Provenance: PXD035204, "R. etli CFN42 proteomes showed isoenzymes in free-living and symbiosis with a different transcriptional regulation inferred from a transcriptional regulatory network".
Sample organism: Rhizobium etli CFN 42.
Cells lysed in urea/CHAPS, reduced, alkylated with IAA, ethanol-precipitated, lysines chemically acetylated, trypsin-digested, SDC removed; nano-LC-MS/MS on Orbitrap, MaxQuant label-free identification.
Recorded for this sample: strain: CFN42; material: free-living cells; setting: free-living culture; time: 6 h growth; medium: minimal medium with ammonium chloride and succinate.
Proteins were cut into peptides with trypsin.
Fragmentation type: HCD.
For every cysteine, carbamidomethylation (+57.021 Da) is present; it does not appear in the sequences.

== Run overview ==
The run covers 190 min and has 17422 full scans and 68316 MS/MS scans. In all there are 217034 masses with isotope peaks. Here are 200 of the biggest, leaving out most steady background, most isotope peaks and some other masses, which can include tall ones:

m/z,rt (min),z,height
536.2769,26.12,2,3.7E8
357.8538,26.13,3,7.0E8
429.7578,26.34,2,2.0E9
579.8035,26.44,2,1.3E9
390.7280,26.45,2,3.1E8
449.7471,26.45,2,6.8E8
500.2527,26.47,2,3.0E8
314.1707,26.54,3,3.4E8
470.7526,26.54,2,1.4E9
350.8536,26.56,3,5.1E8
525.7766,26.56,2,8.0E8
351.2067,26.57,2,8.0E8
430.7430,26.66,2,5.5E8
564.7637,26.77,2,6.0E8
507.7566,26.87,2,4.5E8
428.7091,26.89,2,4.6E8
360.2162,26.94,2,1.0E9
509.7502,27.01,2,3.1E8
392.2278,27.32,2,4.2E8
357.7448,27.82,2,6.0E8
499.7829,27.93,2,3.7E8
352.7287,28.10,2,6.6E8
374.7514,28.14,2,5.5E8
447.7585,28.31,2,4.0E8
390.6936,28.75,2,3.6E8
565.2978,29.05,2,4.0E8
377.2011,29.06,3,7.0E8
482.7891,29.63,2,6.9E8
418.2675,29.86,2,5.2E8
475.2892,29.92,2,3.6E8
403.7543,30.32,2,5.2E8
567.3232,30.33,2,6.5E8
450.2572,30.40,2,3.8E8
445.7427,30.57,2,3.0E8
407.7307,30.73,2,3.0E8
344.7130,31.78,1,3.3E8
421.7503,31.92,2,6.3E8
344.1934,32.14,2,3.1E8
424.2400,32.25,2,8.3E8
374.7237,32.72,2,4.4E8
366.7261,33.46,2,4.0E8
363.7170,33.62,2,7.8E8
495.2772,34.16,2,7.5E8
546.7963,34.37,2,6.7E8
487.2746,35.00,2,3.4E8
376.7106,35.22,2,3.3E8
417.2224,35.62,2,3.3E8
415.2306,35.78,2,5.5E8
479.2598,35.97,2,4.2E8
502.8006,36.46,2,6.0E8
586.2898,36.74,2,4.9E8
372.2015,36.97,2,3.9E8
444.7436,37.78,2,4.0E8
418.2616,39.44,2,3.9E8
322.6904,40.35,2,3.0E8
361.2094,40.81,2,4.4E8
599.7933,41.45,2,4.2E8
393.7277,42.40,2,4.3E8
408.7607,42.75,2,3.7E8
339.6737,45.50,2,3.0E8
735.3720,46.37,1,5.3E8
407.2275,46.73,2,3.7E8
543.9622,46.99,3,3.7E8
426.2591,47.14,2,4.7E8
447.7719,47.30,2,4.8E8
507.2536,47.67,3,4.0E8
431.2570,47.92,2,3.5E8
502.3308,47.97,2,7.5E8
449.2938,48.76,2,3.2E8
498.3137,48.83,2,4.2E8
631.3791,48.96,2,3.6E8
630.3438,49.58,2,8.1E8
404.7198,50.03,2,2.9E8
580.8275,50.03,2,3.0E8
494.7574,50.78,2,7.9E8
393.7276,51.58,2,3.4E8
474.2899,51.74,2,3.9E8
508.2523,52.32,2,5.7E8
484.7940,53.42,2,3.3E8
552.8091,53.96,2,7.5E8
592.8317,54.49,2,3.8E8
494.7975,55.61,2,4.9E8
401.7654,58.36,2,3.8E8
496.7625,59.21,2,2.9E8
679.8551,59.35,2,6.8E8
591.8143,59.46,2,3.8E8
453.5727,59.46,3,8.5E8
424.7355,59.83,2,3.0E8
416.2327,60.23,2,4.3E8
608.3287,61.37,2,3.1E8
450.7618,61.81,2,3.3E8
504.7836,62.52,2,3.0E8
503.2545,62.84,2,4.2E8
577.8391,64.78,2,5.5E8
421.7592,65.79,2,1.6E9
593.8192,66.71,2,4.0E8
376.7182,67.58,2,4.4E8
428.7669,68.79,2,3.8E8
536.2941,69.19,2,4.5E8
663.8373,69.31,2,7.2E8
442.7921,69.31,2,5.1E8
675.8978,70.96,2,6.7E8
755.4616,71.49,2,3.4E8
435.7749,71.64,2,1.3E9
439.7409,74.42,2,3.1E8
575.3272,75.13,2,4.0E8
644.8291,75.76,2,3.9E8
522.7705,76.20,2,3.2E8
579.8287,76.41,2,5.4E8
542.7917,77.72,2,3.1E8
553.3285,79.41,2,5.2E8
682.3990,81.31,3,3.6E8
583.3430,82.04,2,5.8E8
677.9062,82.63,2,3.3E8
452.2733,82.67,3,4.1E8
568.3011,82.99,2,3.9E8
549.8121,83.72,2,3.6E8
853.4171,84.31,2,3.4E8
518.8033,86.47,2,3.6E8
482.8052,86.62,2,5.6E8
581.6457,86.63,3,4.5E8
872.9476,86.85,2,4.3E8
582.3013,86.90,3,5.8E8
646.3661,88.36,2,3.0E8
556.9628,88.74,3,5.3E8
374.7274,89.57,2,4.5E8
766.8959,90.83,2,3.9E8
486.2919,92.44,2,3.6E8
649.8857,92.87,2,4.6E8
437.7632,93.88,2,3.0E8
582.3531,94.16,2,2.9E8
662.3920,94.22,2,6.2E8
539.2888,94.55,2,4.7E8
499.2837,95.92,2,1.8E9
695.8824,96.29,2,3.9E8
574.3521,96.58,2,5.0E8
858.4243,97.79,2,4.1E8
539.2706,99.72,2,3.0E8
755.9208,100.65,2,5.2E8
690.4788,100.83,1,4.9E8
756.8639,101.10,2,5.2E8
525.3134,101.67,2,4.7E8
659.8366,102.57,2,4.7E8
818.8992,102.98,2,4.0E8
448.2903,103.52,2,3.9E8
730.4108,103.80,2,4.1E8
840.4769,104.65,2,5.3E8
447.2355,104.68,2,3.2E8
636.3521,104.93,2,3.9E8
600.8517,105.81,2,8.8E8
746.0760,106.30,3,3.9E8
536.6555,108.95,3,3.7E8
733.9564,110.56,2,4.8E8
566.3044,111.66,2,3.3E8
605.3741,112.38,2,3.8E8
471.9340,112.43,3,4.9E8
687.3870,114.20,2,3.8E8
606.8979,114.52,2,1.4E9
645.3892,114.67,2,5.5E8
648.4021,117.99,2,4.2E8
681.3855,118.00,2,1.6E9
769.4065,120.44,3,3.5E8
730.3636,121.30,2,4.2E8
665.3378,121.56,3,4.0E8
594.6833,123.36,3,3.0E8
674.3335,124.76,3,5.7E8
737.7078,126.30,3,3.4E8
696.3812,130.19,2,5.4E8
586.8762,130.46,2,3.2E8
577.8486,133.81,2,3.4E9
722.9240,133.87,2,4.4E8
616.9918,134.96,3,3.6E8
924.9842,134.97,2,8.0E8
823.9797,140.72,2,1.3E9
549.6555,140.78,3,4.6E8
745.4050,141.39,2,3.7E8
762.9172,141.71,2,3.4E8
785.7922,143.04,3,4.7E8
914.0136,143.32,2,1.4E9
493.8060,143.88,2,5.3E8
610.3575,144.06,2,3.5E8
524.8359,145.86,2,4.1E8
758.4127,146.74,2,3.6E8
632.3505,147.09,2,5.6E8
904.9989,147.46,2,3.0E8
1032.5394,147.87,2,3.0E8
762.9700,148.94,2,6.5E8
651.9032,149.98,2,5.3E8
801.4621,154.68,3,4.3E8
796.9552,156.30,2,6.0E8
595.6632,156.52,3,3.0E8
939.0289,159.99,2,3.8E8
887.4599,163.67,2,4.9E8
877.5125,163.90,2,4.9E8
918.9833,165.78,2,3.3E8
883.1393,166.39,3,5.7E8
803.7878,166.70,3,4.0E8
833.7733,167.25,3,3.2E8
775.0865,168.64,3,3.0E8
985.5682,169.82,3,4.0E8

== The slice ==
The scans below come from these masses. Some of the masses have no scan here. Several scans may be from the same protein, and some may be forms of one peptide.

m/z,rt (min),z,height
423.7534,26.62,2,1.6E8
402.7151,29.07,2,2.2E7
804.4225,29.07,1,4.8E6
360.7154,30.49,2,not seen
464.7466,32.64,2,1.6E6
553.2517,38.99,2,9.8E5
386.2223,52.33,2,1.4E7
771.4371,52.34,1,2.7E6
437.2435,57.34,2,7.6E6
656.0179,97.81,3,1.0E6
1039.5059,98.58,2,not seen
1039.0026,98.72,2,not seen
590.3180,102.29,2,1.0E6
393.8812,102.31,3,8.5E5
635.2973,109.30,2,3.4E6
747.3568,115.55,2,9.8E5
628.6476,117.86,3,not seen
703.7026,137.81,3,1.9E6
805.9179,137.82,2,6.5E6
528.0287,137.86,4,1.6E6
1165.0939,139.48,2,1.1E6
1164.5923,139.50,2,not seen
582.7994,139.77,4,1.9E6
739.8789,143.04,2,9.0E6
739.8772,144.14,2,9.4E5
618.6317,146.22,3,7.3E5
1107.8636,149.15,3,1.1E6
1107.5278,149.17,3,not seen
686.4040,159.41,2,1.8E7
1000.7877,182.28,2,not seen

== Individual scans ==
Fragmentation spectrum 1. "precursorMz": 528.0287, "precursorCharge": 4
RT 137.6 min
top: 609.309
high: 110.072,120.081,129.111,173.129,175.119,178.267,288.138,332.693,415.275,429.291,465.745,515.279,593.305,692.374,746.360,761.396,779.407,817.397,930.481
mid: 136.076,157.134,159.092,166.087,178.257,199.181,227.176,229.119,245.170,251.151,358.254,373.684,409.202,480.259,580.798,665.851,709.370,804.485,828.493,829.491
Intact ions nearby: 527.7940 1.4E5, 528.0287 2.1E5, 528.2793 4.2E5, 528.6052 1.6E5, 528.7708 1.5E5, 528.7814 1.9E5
Matched peaks: 110.072 is imm H, 120.081 is imm F, 175.119 is y1, 288.138 is int(GMV), 373.684 is y6++, 409.202 is y7++, 465.745 is y8++, 480.259 is y4, 515.279 is y9++, 580.798 is y10++, 593.305 is b6, 665.851 is y12++, 692.374 is b7, 709.370 is y13++, 746.360 is y6, 761.396 is b8-H2O, 779.407 is b8, 817.397 is y7, 930.481 is y8
Rank 1: LVHGEGVSIGMVLAHEFSAR (high)

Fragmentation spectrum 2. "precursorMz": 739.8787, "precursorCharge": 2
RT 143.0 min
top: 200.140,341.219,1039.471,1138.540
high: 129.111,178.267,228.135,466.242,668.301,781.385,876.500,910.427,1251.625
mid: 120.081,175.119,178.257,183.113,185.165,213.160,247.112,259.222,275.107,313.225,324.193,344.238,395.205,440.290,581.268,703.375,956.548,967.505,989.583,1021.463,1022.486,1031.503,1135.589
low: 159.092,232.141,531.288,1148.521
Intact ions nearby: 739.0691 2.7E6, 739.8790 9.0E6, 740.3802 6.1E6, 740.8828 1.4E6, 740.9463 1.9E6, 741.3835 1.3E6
Matched peaks: 175.119 is y1, 185.165 is int(LV-CO), 200.140 is a2, 213.160 is int(LV), 228.135 is b2, 313.225 is a3, 324.193 is b3-NH3, 341.219 is b3, 395.205 is y3, 440.290 is b4, 466.242 is y4, 581.268 is y5, 668.301 is y6, 781.385 is y7, 910.427 is y8, 1021.463 is y9-H2O, 1039.471 is y9, 1138.540 is y10, 1251.625 is y11
Rank 1: NLLVEELSDAGYR (high)

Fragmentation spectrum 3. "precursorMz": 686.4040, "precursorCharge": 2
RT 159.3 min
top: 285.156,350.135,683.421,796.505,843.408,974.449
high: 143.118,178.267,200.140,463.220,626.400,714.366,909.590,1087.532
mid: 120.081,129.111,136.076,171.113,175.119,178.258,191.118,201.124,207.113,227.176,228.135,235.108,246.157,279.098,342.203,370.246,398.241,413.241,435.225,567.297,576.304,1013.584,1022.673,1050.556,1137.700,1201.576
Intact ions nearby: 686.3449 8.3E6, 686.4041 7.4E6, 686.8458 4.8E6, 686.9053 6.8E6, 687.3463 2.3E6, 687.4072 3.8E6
Matched peaks: 136.076 is imm Y, 143.118 is int(IG-CO), 171.113 is int(IG), 175.119 is y1, 207.113 is a2, 227.176 is int(IL), 235.108 is b2, 246.157 is y2, 279.098 is int(YD), 342.203 is int(DIL), 350.135 is b3, 435.225 is a4, 463.220 is b4, 576.304 is b5, 626.400 is y6, 683.421 is y7, 796.505 is y8, 909.590 is y9, 1022.673 is y10, 1137.700 is y11
Rank 1: AYDILIGPGLIAR (high)

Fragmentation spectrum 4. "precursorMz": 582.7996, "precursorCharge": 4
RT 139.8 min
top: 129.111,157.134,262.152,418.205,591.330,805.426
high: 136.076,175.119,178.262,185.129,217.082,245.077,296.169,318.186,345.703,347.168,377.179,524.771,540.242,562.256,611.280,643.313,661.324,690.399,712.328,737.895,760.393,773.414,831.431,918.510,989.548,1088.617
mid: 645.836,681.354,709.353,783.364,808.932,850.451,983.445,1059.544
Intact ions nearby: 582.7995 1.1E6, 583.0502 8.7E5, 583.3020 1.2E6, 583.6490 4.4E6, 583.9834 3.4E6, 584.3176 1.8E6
Matched peaks: 136.076 is imm Y, 157.134 is a2, 175.119 is y1, 185.129 is b2, 262.152 is y2, 377.179 is y3, 540.242 is y4, 611.280 is y5, 712.328 is y6, 737.895 is b14++, 773.414 is b15++, 783.364 is y7, 808.932 is b16++, 850.451 is b17-H2O++, 983.445 is y9
Rank 1: ALLNLGHTFGHALEAATAYDSR (fairly high)

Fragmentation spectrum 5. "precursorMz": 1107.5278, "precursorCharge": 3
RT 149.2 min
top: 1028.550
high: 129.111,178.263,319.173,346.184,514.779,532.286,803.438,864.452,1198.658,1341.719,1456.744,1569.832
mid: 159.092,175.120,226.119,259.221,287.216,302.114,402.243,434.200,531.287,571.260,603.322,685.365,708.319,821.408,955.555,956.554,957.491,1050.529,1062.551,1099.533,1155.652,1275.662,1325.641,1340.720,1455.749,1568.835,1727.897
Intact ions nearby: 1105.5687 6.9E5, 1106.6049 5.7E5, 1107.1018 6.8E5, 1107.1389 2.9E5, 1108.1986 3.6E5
Matched peaks: 175.120 is y1, 226.119 is int(PQ), 346.184 is y4, 514.779 is y11++, 532.286 is y6, 603.322 is y7, 685.365 is b7, 803.438 is y9, 1028.550 is y11, 1198.658 is y13, 1325.641 is b13
Rank 1: GIETAGRPAVEDEYENEDFGLPQSLASVGGGR (fairly high)

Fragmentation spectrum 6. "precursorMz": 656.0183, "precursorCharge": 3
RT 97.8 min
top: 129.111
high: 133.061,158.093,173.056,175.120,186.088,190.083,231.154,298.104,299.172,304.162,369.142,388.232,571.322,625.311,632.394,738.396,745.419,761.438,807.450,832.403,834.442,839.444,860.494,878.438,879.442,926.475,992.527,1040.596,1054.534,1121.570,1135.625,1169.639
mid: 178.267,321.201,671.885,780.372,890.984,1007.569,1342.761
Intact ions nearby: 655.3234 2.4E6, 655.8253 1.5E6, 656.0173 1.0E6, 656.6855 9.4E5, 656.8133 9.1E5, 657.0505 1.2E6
Matched peaks: 158.093 is a2, 175.120 is y1, 186.088 is b2, 299.172 is b3, 304.162 is y2, 571.322 is y5, 807.450 is y7, 834.442 is y16++, 890.984 is y17++, 1007.569 is y9, 1135.625 is y10
Rank 1: NAISSTSAVQTVHVPLGER (fairly high)

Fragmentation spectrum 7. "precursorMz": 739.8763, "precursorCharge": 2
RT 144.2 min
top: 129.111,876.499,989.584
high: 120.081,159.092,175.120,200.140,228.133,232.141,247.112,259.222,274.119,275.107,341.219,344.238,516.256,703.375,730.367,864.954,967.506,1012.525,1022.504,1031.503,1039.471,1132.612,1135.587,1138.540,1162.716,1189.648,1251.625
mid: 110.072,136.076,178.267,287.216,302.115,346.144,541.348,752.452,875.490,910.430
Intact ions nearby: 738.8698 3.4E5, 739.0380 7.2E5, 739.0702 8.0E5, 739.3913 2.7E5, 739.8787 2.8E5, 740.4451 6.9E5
The same precursor as scan 2. The peaks in common include scan 2's b2, b3, y1, y8, y9, y10 and y11.
Matched peaks: 136.076 is imm Y, 175.120 is y1, 200.140 is a2, 228.133 is b2, 341.219 is b3, 910.430 is y8, 1039.471 is y9, 1138.540 is y10, 1251.625 is y11
Rank 1: NLLVEELSDAGYR (fairly high)

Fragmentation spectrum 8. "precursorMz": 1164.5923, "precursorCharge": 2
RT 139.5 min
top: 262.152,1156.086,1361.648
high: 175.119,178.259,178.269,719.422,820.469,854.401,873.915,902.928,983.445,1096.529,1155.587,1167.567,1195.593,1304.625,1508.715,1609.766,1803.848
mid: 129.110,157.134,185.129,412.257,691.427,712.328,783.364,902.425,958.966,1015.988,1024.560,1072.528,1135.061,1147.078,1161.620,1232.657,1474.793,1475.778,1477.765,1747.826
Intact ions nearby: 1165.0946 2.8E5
Same neutral mass as scan 4, in a different charge state and at about the same time. Recurring here: scan 4's b2, y1, y2, y6, y7 and y9.
Matched peaks: 157.134 is a2, 175.119 is y1, 185.129 is b2, 262.152 is y2, 412.257 is b4, 691.427 is a7, 712.328 is y6, 719.422 is b7, 783.364 is y7, 820.469 is b8, 854.401 is y8, 873.915 is y16++, 902.425 is y17++, 902.928 is y17++ M+1, 958.966 is y18++, 983.445 is y9, 1015.988 is y19++, 1024.560 is b10, 1072.528 is y20++, 1096.529 is y10, 1155.587 is parent-H2O++, 1156.086 is parent-NH3++, 1161.620 is b11, 1167.567 is y11, 1232.657 is b12, 1304.625 is y12, 1361.648 is y13, 1474.793 is b14, 1508.715 is y14, 1609.766 is y15, 1803.848 is y17
Rank 1: ALLNLGHTFGHALEAATAYDSR (high)

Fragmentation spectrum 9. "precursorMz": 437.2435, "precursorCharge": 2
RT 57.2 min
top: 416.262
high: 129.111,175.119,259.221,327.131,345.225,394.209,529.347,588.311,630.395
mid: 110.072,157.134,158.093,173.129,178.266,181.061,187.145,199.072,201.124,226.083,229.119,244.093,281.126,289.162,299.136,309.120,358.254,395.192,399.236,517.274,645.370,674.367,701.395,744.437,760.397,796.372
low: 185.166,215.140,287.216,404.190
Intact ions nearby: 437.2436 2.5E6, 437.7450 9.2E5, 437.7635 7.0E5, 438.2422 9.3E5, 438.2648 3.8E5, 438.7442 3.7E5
Matched peaks: 158.093 is y1-NH3, 175.119 is y1, 187.145 is int(TL-CO), 215.140 is int(TL), 226.083 is b2-H2O, 244.093 is b2, 327.131 is b3-H2O, 345.225 is y3, 399.236 is y4-NH3, 416.262 is y4, 529.347 is y5, 630.395 is y6, 744.437 is y7
Rank 1: ENTLAGLR (high)

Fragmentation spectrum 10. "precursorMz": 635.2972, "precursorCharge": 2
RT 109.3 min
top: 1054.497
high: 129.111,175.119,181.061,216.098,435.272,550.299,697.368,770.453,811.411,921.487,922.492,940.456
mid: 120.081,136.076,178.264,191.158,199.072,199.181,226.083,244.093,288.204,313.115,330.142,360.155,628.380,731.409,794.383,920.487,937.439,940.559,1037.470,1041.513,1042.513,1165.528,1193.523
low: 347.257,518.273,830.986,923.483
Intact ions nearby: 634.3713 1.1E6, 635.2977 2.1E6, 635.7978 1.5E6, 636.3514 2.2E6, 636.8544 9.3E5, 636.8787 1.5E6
Matched peaks: 120.081 is imm F, 175.119 is y1, 199.072 is b2-NH3, 216.098 is b2, 226.083 is int(NE-H2O), 244.093 is int(NE), 288.204 is y2, 313.115 is b3-NH3, 330.142 is b3, 435.272 is y3, 550.299 is y4, 697.368 is y5, 794.383 is y6-NH3, 811.411 is y6, 940.456 is y7, 1037.470 is y8-NH3, 1054.497 is y8, 1165.528 is y9-NH3
Rank 1: SQNENFDFLR (high)

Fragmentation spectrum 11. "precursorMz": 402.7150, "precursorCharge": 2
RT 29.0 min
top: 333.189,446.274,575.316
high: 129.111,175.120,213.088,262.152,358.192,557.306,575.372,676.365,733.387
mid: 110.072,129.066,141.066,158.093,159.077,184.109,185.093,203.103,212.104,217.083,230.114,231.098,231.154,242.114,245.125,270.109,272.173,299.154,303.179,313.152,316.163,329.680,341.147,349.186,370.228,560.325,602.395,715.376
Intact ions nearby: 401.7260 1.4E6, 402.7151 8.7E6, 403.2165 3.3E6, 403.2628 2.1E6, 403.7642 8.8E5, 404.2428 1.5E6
Matched peaks: 129.066 is b2, 141.066 is int(GT-H2O), 158.093 is y1-NH3, 159.077 is int(GT), 175.120 is y1, 203.103 is int(TE-CO), 212.104 is b3-H2O, 213.088 is int(TE-H2O), 230.114 is b3, 231.098 is int(TE), 245.125 is y2-NH3, 262.152 is y2, 316.163 is y3-NH3, 329.680 is y6-H2O++, 333.189 is y3, 341.147 is b4-H2O, 358.192 is y7-H2O++, 446.274 is y4, 557.306 is y5-H2O, 575.316 is y5, 676.365 is y6, 715.376 is y7-H2O, 733.387 is y7
Rank 1: AGTEIASR (high)

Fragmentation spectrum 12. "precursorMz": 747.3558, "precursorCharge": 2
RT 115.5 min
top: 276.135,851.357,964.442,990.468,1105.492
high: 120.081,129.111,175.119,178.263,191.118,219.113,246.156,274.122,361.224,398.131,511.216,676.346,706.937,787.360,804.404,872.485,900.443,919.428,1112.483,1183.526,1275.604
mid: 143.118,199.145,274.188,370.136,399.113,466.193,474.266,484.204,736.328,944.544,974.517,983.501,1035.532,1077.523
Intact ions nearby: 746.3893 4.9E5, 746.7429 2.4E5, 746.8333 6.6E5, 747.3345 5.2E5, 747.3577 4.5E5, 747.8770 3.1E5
Matched peaks: 120.081 is imm F, 175.119 is y1, 191.118 is a2, 219.113 is b2, 274.188 is y2, 276.135 is b3, 676.346 is y5, 804.404 is y6, 919.428 is y7, 990.468 is y8, 1105.492 is y9, 1275.604 is y11
Rank 1: FAGLDADQCELVR (high)

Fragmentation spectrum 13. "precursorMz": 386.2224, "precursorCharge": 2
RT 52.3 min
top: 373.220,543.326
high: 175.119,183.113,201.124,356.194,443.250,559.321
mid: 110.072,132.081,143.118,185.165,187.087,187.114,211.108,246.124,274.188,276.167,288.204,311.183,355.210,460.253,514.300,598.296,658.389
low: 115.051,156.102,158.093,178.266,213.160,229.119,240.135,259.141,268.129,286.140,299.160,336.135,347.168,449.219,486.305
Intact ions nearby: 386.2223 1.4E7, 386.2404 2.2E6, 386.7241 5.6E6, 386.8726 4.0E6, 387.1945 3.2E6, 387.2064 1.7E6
Matched peaks: 158.093 is y1-NH3, 175.119 is y1, 201.124 is a2, 211.108 is b2-H2O, 229.119 is b2, 259.141 is y2-NH3, 268.129 is b3-H2O, 276.167 is y2, 286.140 is b3, 355.210 is y3-H2O, 356.194 is y3-NH3, 373.220 is y3, 486.305 is y4, 543.326 is y5
Rank 1: EVGLPTR (high)

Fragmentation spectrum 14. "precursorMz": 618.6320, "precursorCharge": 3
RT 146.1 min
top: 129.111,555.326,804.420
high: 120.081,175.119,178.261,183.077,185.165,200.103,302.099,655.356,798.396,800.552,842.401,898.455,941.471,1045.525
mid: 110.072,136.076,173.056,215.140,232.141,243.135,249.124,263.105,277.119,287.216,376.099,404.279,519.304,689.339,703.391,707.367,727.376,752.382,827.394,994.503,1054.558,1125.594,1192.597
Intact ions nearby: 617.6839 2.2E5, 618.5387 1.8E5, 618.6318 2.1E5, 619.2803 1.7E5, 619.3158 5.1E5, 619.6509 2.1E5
Matched peaks: 110.072 is imm H, 120.081 is imm F, 175.119 is y1, 183.077 is b2-NH3, 200.103 is b2, 655.356 is y5, 689.339 is y11++, 827.394 is y13++, 898.455 is y7, 1045.525 is y8, 1192.597 is y9
Rank 1: AQFEANFFGWHELTR with an M+1 precursor (high)

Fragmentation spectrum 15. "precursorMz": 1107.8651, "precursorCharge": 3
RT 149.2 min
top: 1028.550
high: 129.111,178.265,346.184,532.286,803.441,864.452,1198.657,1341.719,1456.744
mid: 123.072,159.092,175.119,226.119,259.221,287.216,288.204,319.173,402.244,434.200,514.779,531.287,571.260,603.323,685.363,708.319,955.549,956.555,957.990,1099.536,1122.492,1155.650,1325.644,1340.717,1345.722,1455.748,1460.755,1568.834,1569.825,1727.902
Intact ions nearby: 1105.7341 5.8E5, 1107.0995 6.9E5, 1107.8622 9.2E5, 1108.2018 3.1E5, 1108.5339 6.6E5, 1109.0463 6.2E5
Matched peaks: 175.119 is y1, 226.119 is int(PQ), 346.184 is y4, 514.779 is y11++, 532.286 is y6, 603.323 is y7, 685.363 is b7, 803.441 is y9, 1028.550 is y11, 1198.657 is y13, 1325.644 is b13, 1345.722 is y14, 1460.755 is y15
Rank 1: GIETAGRPAVEDEYENEDFGLPQSLASVGGGR with an M+1 precursor (fairly high)

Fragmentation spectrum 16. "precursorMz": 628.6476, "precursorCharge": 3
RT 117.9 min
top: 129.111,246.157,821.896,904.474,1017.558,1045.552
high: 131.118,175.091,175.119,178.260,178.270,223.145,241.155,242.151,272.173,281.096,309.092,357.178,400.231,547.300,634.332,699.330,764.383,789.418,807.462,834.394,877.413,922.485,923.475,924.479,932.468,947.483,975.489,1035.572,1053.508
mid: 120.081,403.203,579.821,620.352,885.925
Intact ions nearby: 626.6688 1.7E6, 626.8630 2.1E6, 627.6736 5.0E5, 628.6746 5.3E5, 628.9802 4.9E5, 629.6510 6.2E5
Matched peaks: 175.119 is y1, 242.151 is b2, 246.157 is y2, 357.178 is b3, 699.330 is y12-NH3++, 764.383 is y13++, 789.418 is y7, 821.896 is y14++, 877.413 is y15-NH3++, 885.925 is y15++, 975.489 is y8
Rank 1: LQDLQSSHWDVLTDAR (fairly high)

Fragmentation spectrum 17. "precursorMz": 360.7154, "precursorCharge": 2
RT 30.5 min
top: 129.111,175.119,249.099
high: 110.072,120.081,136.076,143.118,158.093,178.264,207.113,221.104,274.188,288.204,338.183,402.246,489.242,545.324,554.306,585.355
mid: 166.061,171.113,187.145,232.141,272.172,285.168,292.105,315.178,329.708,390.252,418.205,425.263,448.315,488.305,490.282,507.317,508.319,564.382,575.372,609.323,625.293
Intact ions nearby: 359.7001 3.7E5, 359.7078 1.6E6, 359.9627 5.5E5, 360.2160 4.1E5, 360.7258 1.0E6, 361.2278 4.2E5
Matched peaks: none made
Rank 1: no confident match

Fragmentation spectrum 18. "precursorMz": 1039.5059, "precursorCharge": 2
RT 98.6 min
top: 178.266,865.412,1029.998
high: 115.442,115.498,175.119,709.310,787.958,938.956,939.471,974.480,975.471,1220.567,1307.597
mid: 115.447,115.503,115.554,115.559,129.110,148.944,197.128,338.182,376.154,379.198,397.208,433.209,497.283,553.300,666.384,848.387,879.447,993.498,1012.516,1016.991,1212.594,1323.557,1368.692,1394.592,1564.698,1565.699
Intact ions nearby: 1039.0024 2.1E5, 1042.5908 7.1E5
Matched peaks: 175.119 is y1, 197.128 is int(PV), 379.198 is b4-H2O, 397.208 is b4, 553.300 is b6, 666.384 is b7, 709.310 is y6, 848.387 is y7-NH3, 865.412 is y7, 879.447 is b9-H2O, 938.956 is y17++, 974.480 is y18++, 1029.998 is parent-H2O++, 1212.594 is b12, 1323.557 is y11-NH3, 1368.692 is b13, 1394.592 is y12-NH3, 1564.698 is y14-NH3, 1565.699 is y14-NH3 M+1
Rank 1: EAPVVGIACTVDRPGYCGR with an M+1 precursor (fairly high)

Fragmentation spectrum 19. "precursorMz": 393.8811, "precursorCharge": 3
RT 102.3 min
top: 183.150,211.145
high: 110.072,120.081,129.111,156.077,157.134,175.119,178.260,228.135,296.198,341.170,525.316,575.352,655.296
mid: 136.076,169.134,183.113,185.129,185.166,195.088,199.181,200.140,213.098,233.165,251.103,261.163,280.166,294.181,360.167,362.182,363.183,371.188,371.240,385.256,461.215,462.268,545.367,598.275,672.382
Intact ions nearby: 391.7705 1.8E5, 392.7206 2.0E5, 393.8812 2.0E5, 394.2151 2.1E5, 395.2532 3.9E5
Against scan 8, this peptide measures about 1148.55 Da lighter. Shared peaks include scan 8's b2. Shifted by that mass: scan 8's y12 to 156.077 (y1 here), y13 to 213.098 (y2 here), y14 to 360.167 (y3 here), y15 to 461.215 (y4 here), y17 to 655.296 (y6 here).
Matched peaks: 110.072 is imm H, 120.081 is imm F, 156.077 is y1, 157.134 is a2, 185.129 is b2, 195.088 is y2-H2O, 213.098 is y2, 360.167 is y3, 461.215 is y4, 598.275 is y5, 655.296 is y6
Rank 1: ALLNLGHTFGH (high)

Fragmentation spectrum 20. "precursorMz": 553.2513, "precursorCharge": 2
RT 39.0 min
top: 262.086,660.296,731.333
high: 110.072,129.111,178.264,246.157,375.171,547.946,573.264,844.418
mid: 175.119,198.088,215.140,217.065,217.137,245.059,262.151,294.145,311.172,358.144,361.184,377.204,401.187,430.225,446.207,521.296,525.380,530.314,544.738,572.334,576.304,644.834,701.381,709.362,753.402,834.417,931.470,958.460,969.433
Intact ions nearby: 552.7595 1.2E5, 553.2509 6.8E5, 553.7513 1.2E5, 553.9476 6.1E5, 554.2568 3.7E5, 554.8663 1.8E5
Matched peaks: 175.119 is y1, 198.088 is b2-CH4SO, 245.059 is b2-NH3, 246.157 is y2, 262.086 is b2, 311.172 is b3-CH4SO, 358.144 is b3-NH3, 361.184 is y3, 375.171 is b3, 446.207 is b4, 544.738 is parent-NH3++, 573.264 is y5, 660.296 is y6, 731.333 is y7, 844.418 is y8, 958.460 is y9
Rank 1: M[Oxidation]NLASPDDAR (high)

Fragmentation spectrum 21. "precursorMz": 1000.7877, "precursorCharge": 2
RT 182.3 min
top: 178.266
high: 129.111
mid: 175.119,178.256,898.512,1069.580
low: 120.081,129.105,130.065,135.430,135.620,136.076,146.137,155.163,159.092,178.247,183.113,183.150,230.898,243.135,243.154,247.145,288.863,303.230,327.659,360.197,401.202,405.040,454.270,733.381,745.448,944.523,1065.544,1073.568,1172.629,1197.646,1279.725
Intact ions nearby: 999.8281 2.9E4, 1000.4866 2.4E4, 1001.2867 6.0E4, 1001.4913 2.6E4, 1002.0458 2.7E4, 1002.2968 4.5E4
Matched peaks: none made
Rank 1: unknown

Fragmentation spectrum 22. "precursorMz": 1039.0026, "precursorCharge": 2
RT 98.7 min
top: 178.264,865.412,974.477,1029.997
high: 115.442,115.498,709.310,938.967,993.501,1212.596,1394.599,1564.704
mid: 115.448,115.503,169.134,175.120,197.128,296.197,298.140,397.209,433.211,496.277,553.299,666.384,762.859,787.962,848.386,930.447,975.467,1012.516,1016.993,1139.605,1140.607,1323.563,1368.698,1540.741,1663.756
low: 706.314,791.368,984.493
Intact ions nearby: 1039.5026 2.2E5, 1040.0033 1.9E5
Matched peaks: 169.134 is int(PV-CO), 175.120 is y1, 197.128 is int(PV), 296.197 is int(PVV), 298.140 is b3, 397.209 is b4, 496.277 is b5, 553.299 is b6, 666.384 is b7, 706.314 is y12++, 709.310 is y6, 762.859 is y13++, 791.368 is y14++, 848.386 is y7-NH3, 865.412 is y7, 930.447 is y17-NH3++, 938.967 is y17++, 974.477 is y18++, 1029.997 is parent-H2O++, 1212.596 is b12, 1323.563 is y11-NH3, 1368.698 is b13, 1394.599 is y12-NH3, 1564.704 is y14-NH3
Rank 1: EAPVVGIACTVDRPGYCGR (high)

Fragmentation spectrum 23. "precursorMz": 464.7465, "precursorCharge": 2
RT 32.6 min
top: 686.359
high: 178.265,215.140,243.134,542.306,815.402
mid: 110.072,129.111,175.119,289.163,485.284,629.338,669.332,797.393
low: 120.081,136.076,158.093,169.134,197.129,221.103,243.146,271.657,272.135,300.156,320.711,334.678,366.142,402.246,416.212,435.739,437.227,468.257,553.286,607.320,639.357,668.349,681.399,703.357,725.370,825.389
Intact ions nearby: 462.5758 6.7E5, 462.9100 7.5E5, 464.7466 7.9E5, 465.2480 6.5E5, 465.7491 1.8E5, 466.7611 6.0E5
Matched peaks: 158.093 is y1-NH3, 169.134 is int(PV-CO), 175.119 is y1, 197.129 is int(PV), 215.140 is a2, 243.134 is b2, 243.146 is y4++, 271.657 is y5++, 272.135 is y2-NH3, 289.163 is y2, 300.156 is b3, 334.678 is y7-H2O++, 468.257 is y4-NH3, 485.284 is y4, 542.306 is y5, 629.338 is y6, 668.349 is y7-H2O, 669.332 is y7-NH3, 686.359 is y7, 797.393 is y8-H2O, 815.402 is y8
Rank 1: LEGSGPVNR (high)

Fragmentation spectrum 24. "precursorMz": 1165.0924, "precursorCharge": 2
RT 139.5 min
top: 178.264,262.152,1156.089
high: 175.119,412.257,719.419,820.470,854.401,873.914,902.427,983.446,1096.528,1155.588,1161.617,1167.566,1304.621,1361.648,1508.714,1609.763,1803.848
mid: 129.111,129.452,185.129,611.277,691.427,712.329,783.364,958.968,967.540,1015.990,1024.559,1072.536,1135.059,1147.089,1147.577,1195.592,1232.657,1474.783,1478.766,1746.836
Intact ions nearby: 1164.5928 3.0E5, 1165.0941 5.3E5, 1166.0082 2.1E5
Matched peaks: 175.119 is y1, 185.129 is b2, 262.152 is y2, 412.257 is b4, 611.277 is y5, 691.427 is a7, 712.329 is y6, 719.419 is b7, 783.364 is y7, 820.470 is b8, 854.401 is y8, 873.914 is y16++, 902.427 is y17++, 958.968 is y18++, 967.540 is b9, 983.446 is y9, 1015.990 is y19++, 1024.559 is b10, 1072.536 is y20++, 1096.528 is y10, 1155.588 is parent-H2O++, 1156.089 is parent-NH3++, 1161.617 is b11, 1167.566 is y11, 1232.657 is b12, 1304.621 is y12, 1361.648 is y13, 1474.783 is b14, 1508.714 is y14, 1609.763 is y15, 1746.836 is y16, 1803.848 is y17
Rank 1: ALLNLGHTFGHALEAATAYDSR with an M+1 precursor (high)

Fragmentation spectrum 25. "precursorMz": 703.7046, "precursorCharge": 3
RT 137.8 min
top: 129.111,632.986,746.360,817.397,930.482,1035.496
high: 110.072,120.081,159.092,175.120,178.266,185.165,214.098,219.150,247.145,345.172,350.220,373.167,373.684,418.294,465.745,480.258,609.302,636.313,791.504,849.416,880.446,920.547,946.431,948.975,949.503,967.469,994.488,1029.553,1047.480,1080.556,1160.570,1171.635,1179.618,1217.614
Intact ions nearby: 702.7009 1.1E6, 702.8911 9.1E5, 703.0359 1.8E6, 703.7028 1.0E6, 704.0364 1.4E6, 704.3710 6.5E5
The same neutral mass as scan 1, in a different charge state and at about the same time. Shared peaks include scan 1's y1, y4, y6, y6++, y7, y8 and y8++.
Matched peaks: 110.072 is imm H, 120.081 is imm F, 175.120 is y1, 185.165 is a2, 350.220 is b3, 373.684 is y6++, 465.745 is y8++, 480.258 is y4, 609.302 is y5, 632.986 is y18+++, 746.360 is y6, 817.397 is y7, 880.446 is y17++, 930.482 is y8, 948.975 is y18++, 1029.553 is y9, 1080.556 is b11, 1179.618 is b12, 1217.614 is y11
Rank 1: LVHGEGVSIGMVLAHEFSAR (high)

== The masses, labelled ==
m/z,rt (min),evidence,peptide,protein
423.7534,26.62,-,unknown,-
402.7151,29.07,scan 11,AGTEIASR,aroB
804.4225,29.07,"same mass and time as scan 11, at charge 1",AGTEIASR,aroB
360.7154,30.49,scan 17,unknown,-
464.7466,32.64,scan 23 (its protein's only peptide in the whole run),LEGSGPVNR,Oxidoreductase protein (Q2K3Q0) (rests on one peptide)
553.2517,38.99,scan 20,M[Oxidation]NLASPDDAR,aroB
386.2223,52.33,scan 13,EVGLPTR,aroB
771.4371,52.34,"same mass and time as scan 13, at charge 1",EVGLPTR,aroB
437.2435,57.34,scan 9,ENTLAGLR,Two-component response regulator protein (Q2K6U8)
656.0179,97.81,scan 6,NAISSTSAVQTVHVPLGER,aroB
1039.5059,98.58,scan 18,EAPVVGIACTVDRPGYCGR with an M+1 precursor,Hypothetical conserved protein (Q2K2A3)
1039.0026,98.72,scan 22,EAPVVGIACTVDRPGYCGR,Hypothetical conserved protein (Q2K2A3)
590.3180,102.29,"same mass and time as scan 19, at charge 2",ALLNLGHTFGH,aroB
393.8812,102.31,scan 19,ALLNLGHTFGH,aroB
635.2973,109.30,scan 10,SQNENFDFLR,Hypothetical conserved protein (Q2K2A3)
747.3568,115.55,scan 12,FAGLDADQCELVR,mcpE
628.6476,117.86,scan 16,LQDLQSSHWDVLTDAR,mcpE
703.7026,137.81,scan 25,LVHGEGVSIGMVLAHEFSAR,aroB
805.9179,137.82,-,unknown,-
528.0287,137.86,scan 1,LVHGEGVSIGMVLAHEFSAR,aroB
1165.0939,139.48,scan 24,ALLNLGHTFGHALEAATAYDSR with an M+1 precursor,aroB
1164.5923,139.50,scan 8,ALLNLGHTFGHALEAATAYDSR,aroB
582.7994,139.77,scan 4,ALLNLGHTFGHALEAATAYDSR,aroB
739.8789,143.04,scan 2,NLLVEELSDAGYR,Two-component response regulator protein (Q2K6U8)
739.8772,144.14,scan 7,NLLVEELSDAGYR,Two-component response regulator protein (Q2K6U8)
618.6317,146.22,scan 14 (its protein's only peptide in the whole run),AQFEANFFGWHELTR with an M+1 precursor,Oxidoreductase protein (Q2K3Q0) (rests on one peptide)
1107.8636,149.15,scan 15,GIETAGRPAVEDEYENEDFGLPQSLASVGGGR with an M+1 precursor,mcpE
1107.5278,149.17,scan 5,GIETAGRPAVEDEYENEDFGLPQSLASVGGGR,mcpE
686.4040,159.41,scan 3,AYDILIGPGLIAR,aroB
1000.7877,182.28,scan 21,unknown,-

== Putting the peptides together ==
- Scans 1, 3, 4, 6, 8, 11, 13, 19, 20, 24 and 25: 8 peptides of 3-dehydroquinate synthase (aroB, Q2K3L3). These scans cover residues 2-41, 251-272, 274-303 and 311-317 of its 377 residues.
- Scans 2, 7 and 9: 2 peptides of Two-component response regulator protein (RHE_CH02667, Q2K6U8). These scans cover residues 15-27 and 89-96 of its 133 residues.
- Scans 5, 12, 15 and 16: 3 peptides of Methyl-accepting chemotaxis protein (mcpE, Q2KCI4). These scans cover residues 20-32, 72-87 and 509-540 of its 543 residues.
- Scans 10, 18 and 22: 2 peptides of Hypothetical conserved protein (RHE_PA00010, Q2K2A3). These scans cover residues 92-101 and 121-139 of its 294 residues.
- Scans 14 and 23: 2 peptides of Oxidoreductase protein (RHE_CH03788, Q2K3Q0). These scans cover residues 102-116 and 215-223 of its 277 residues.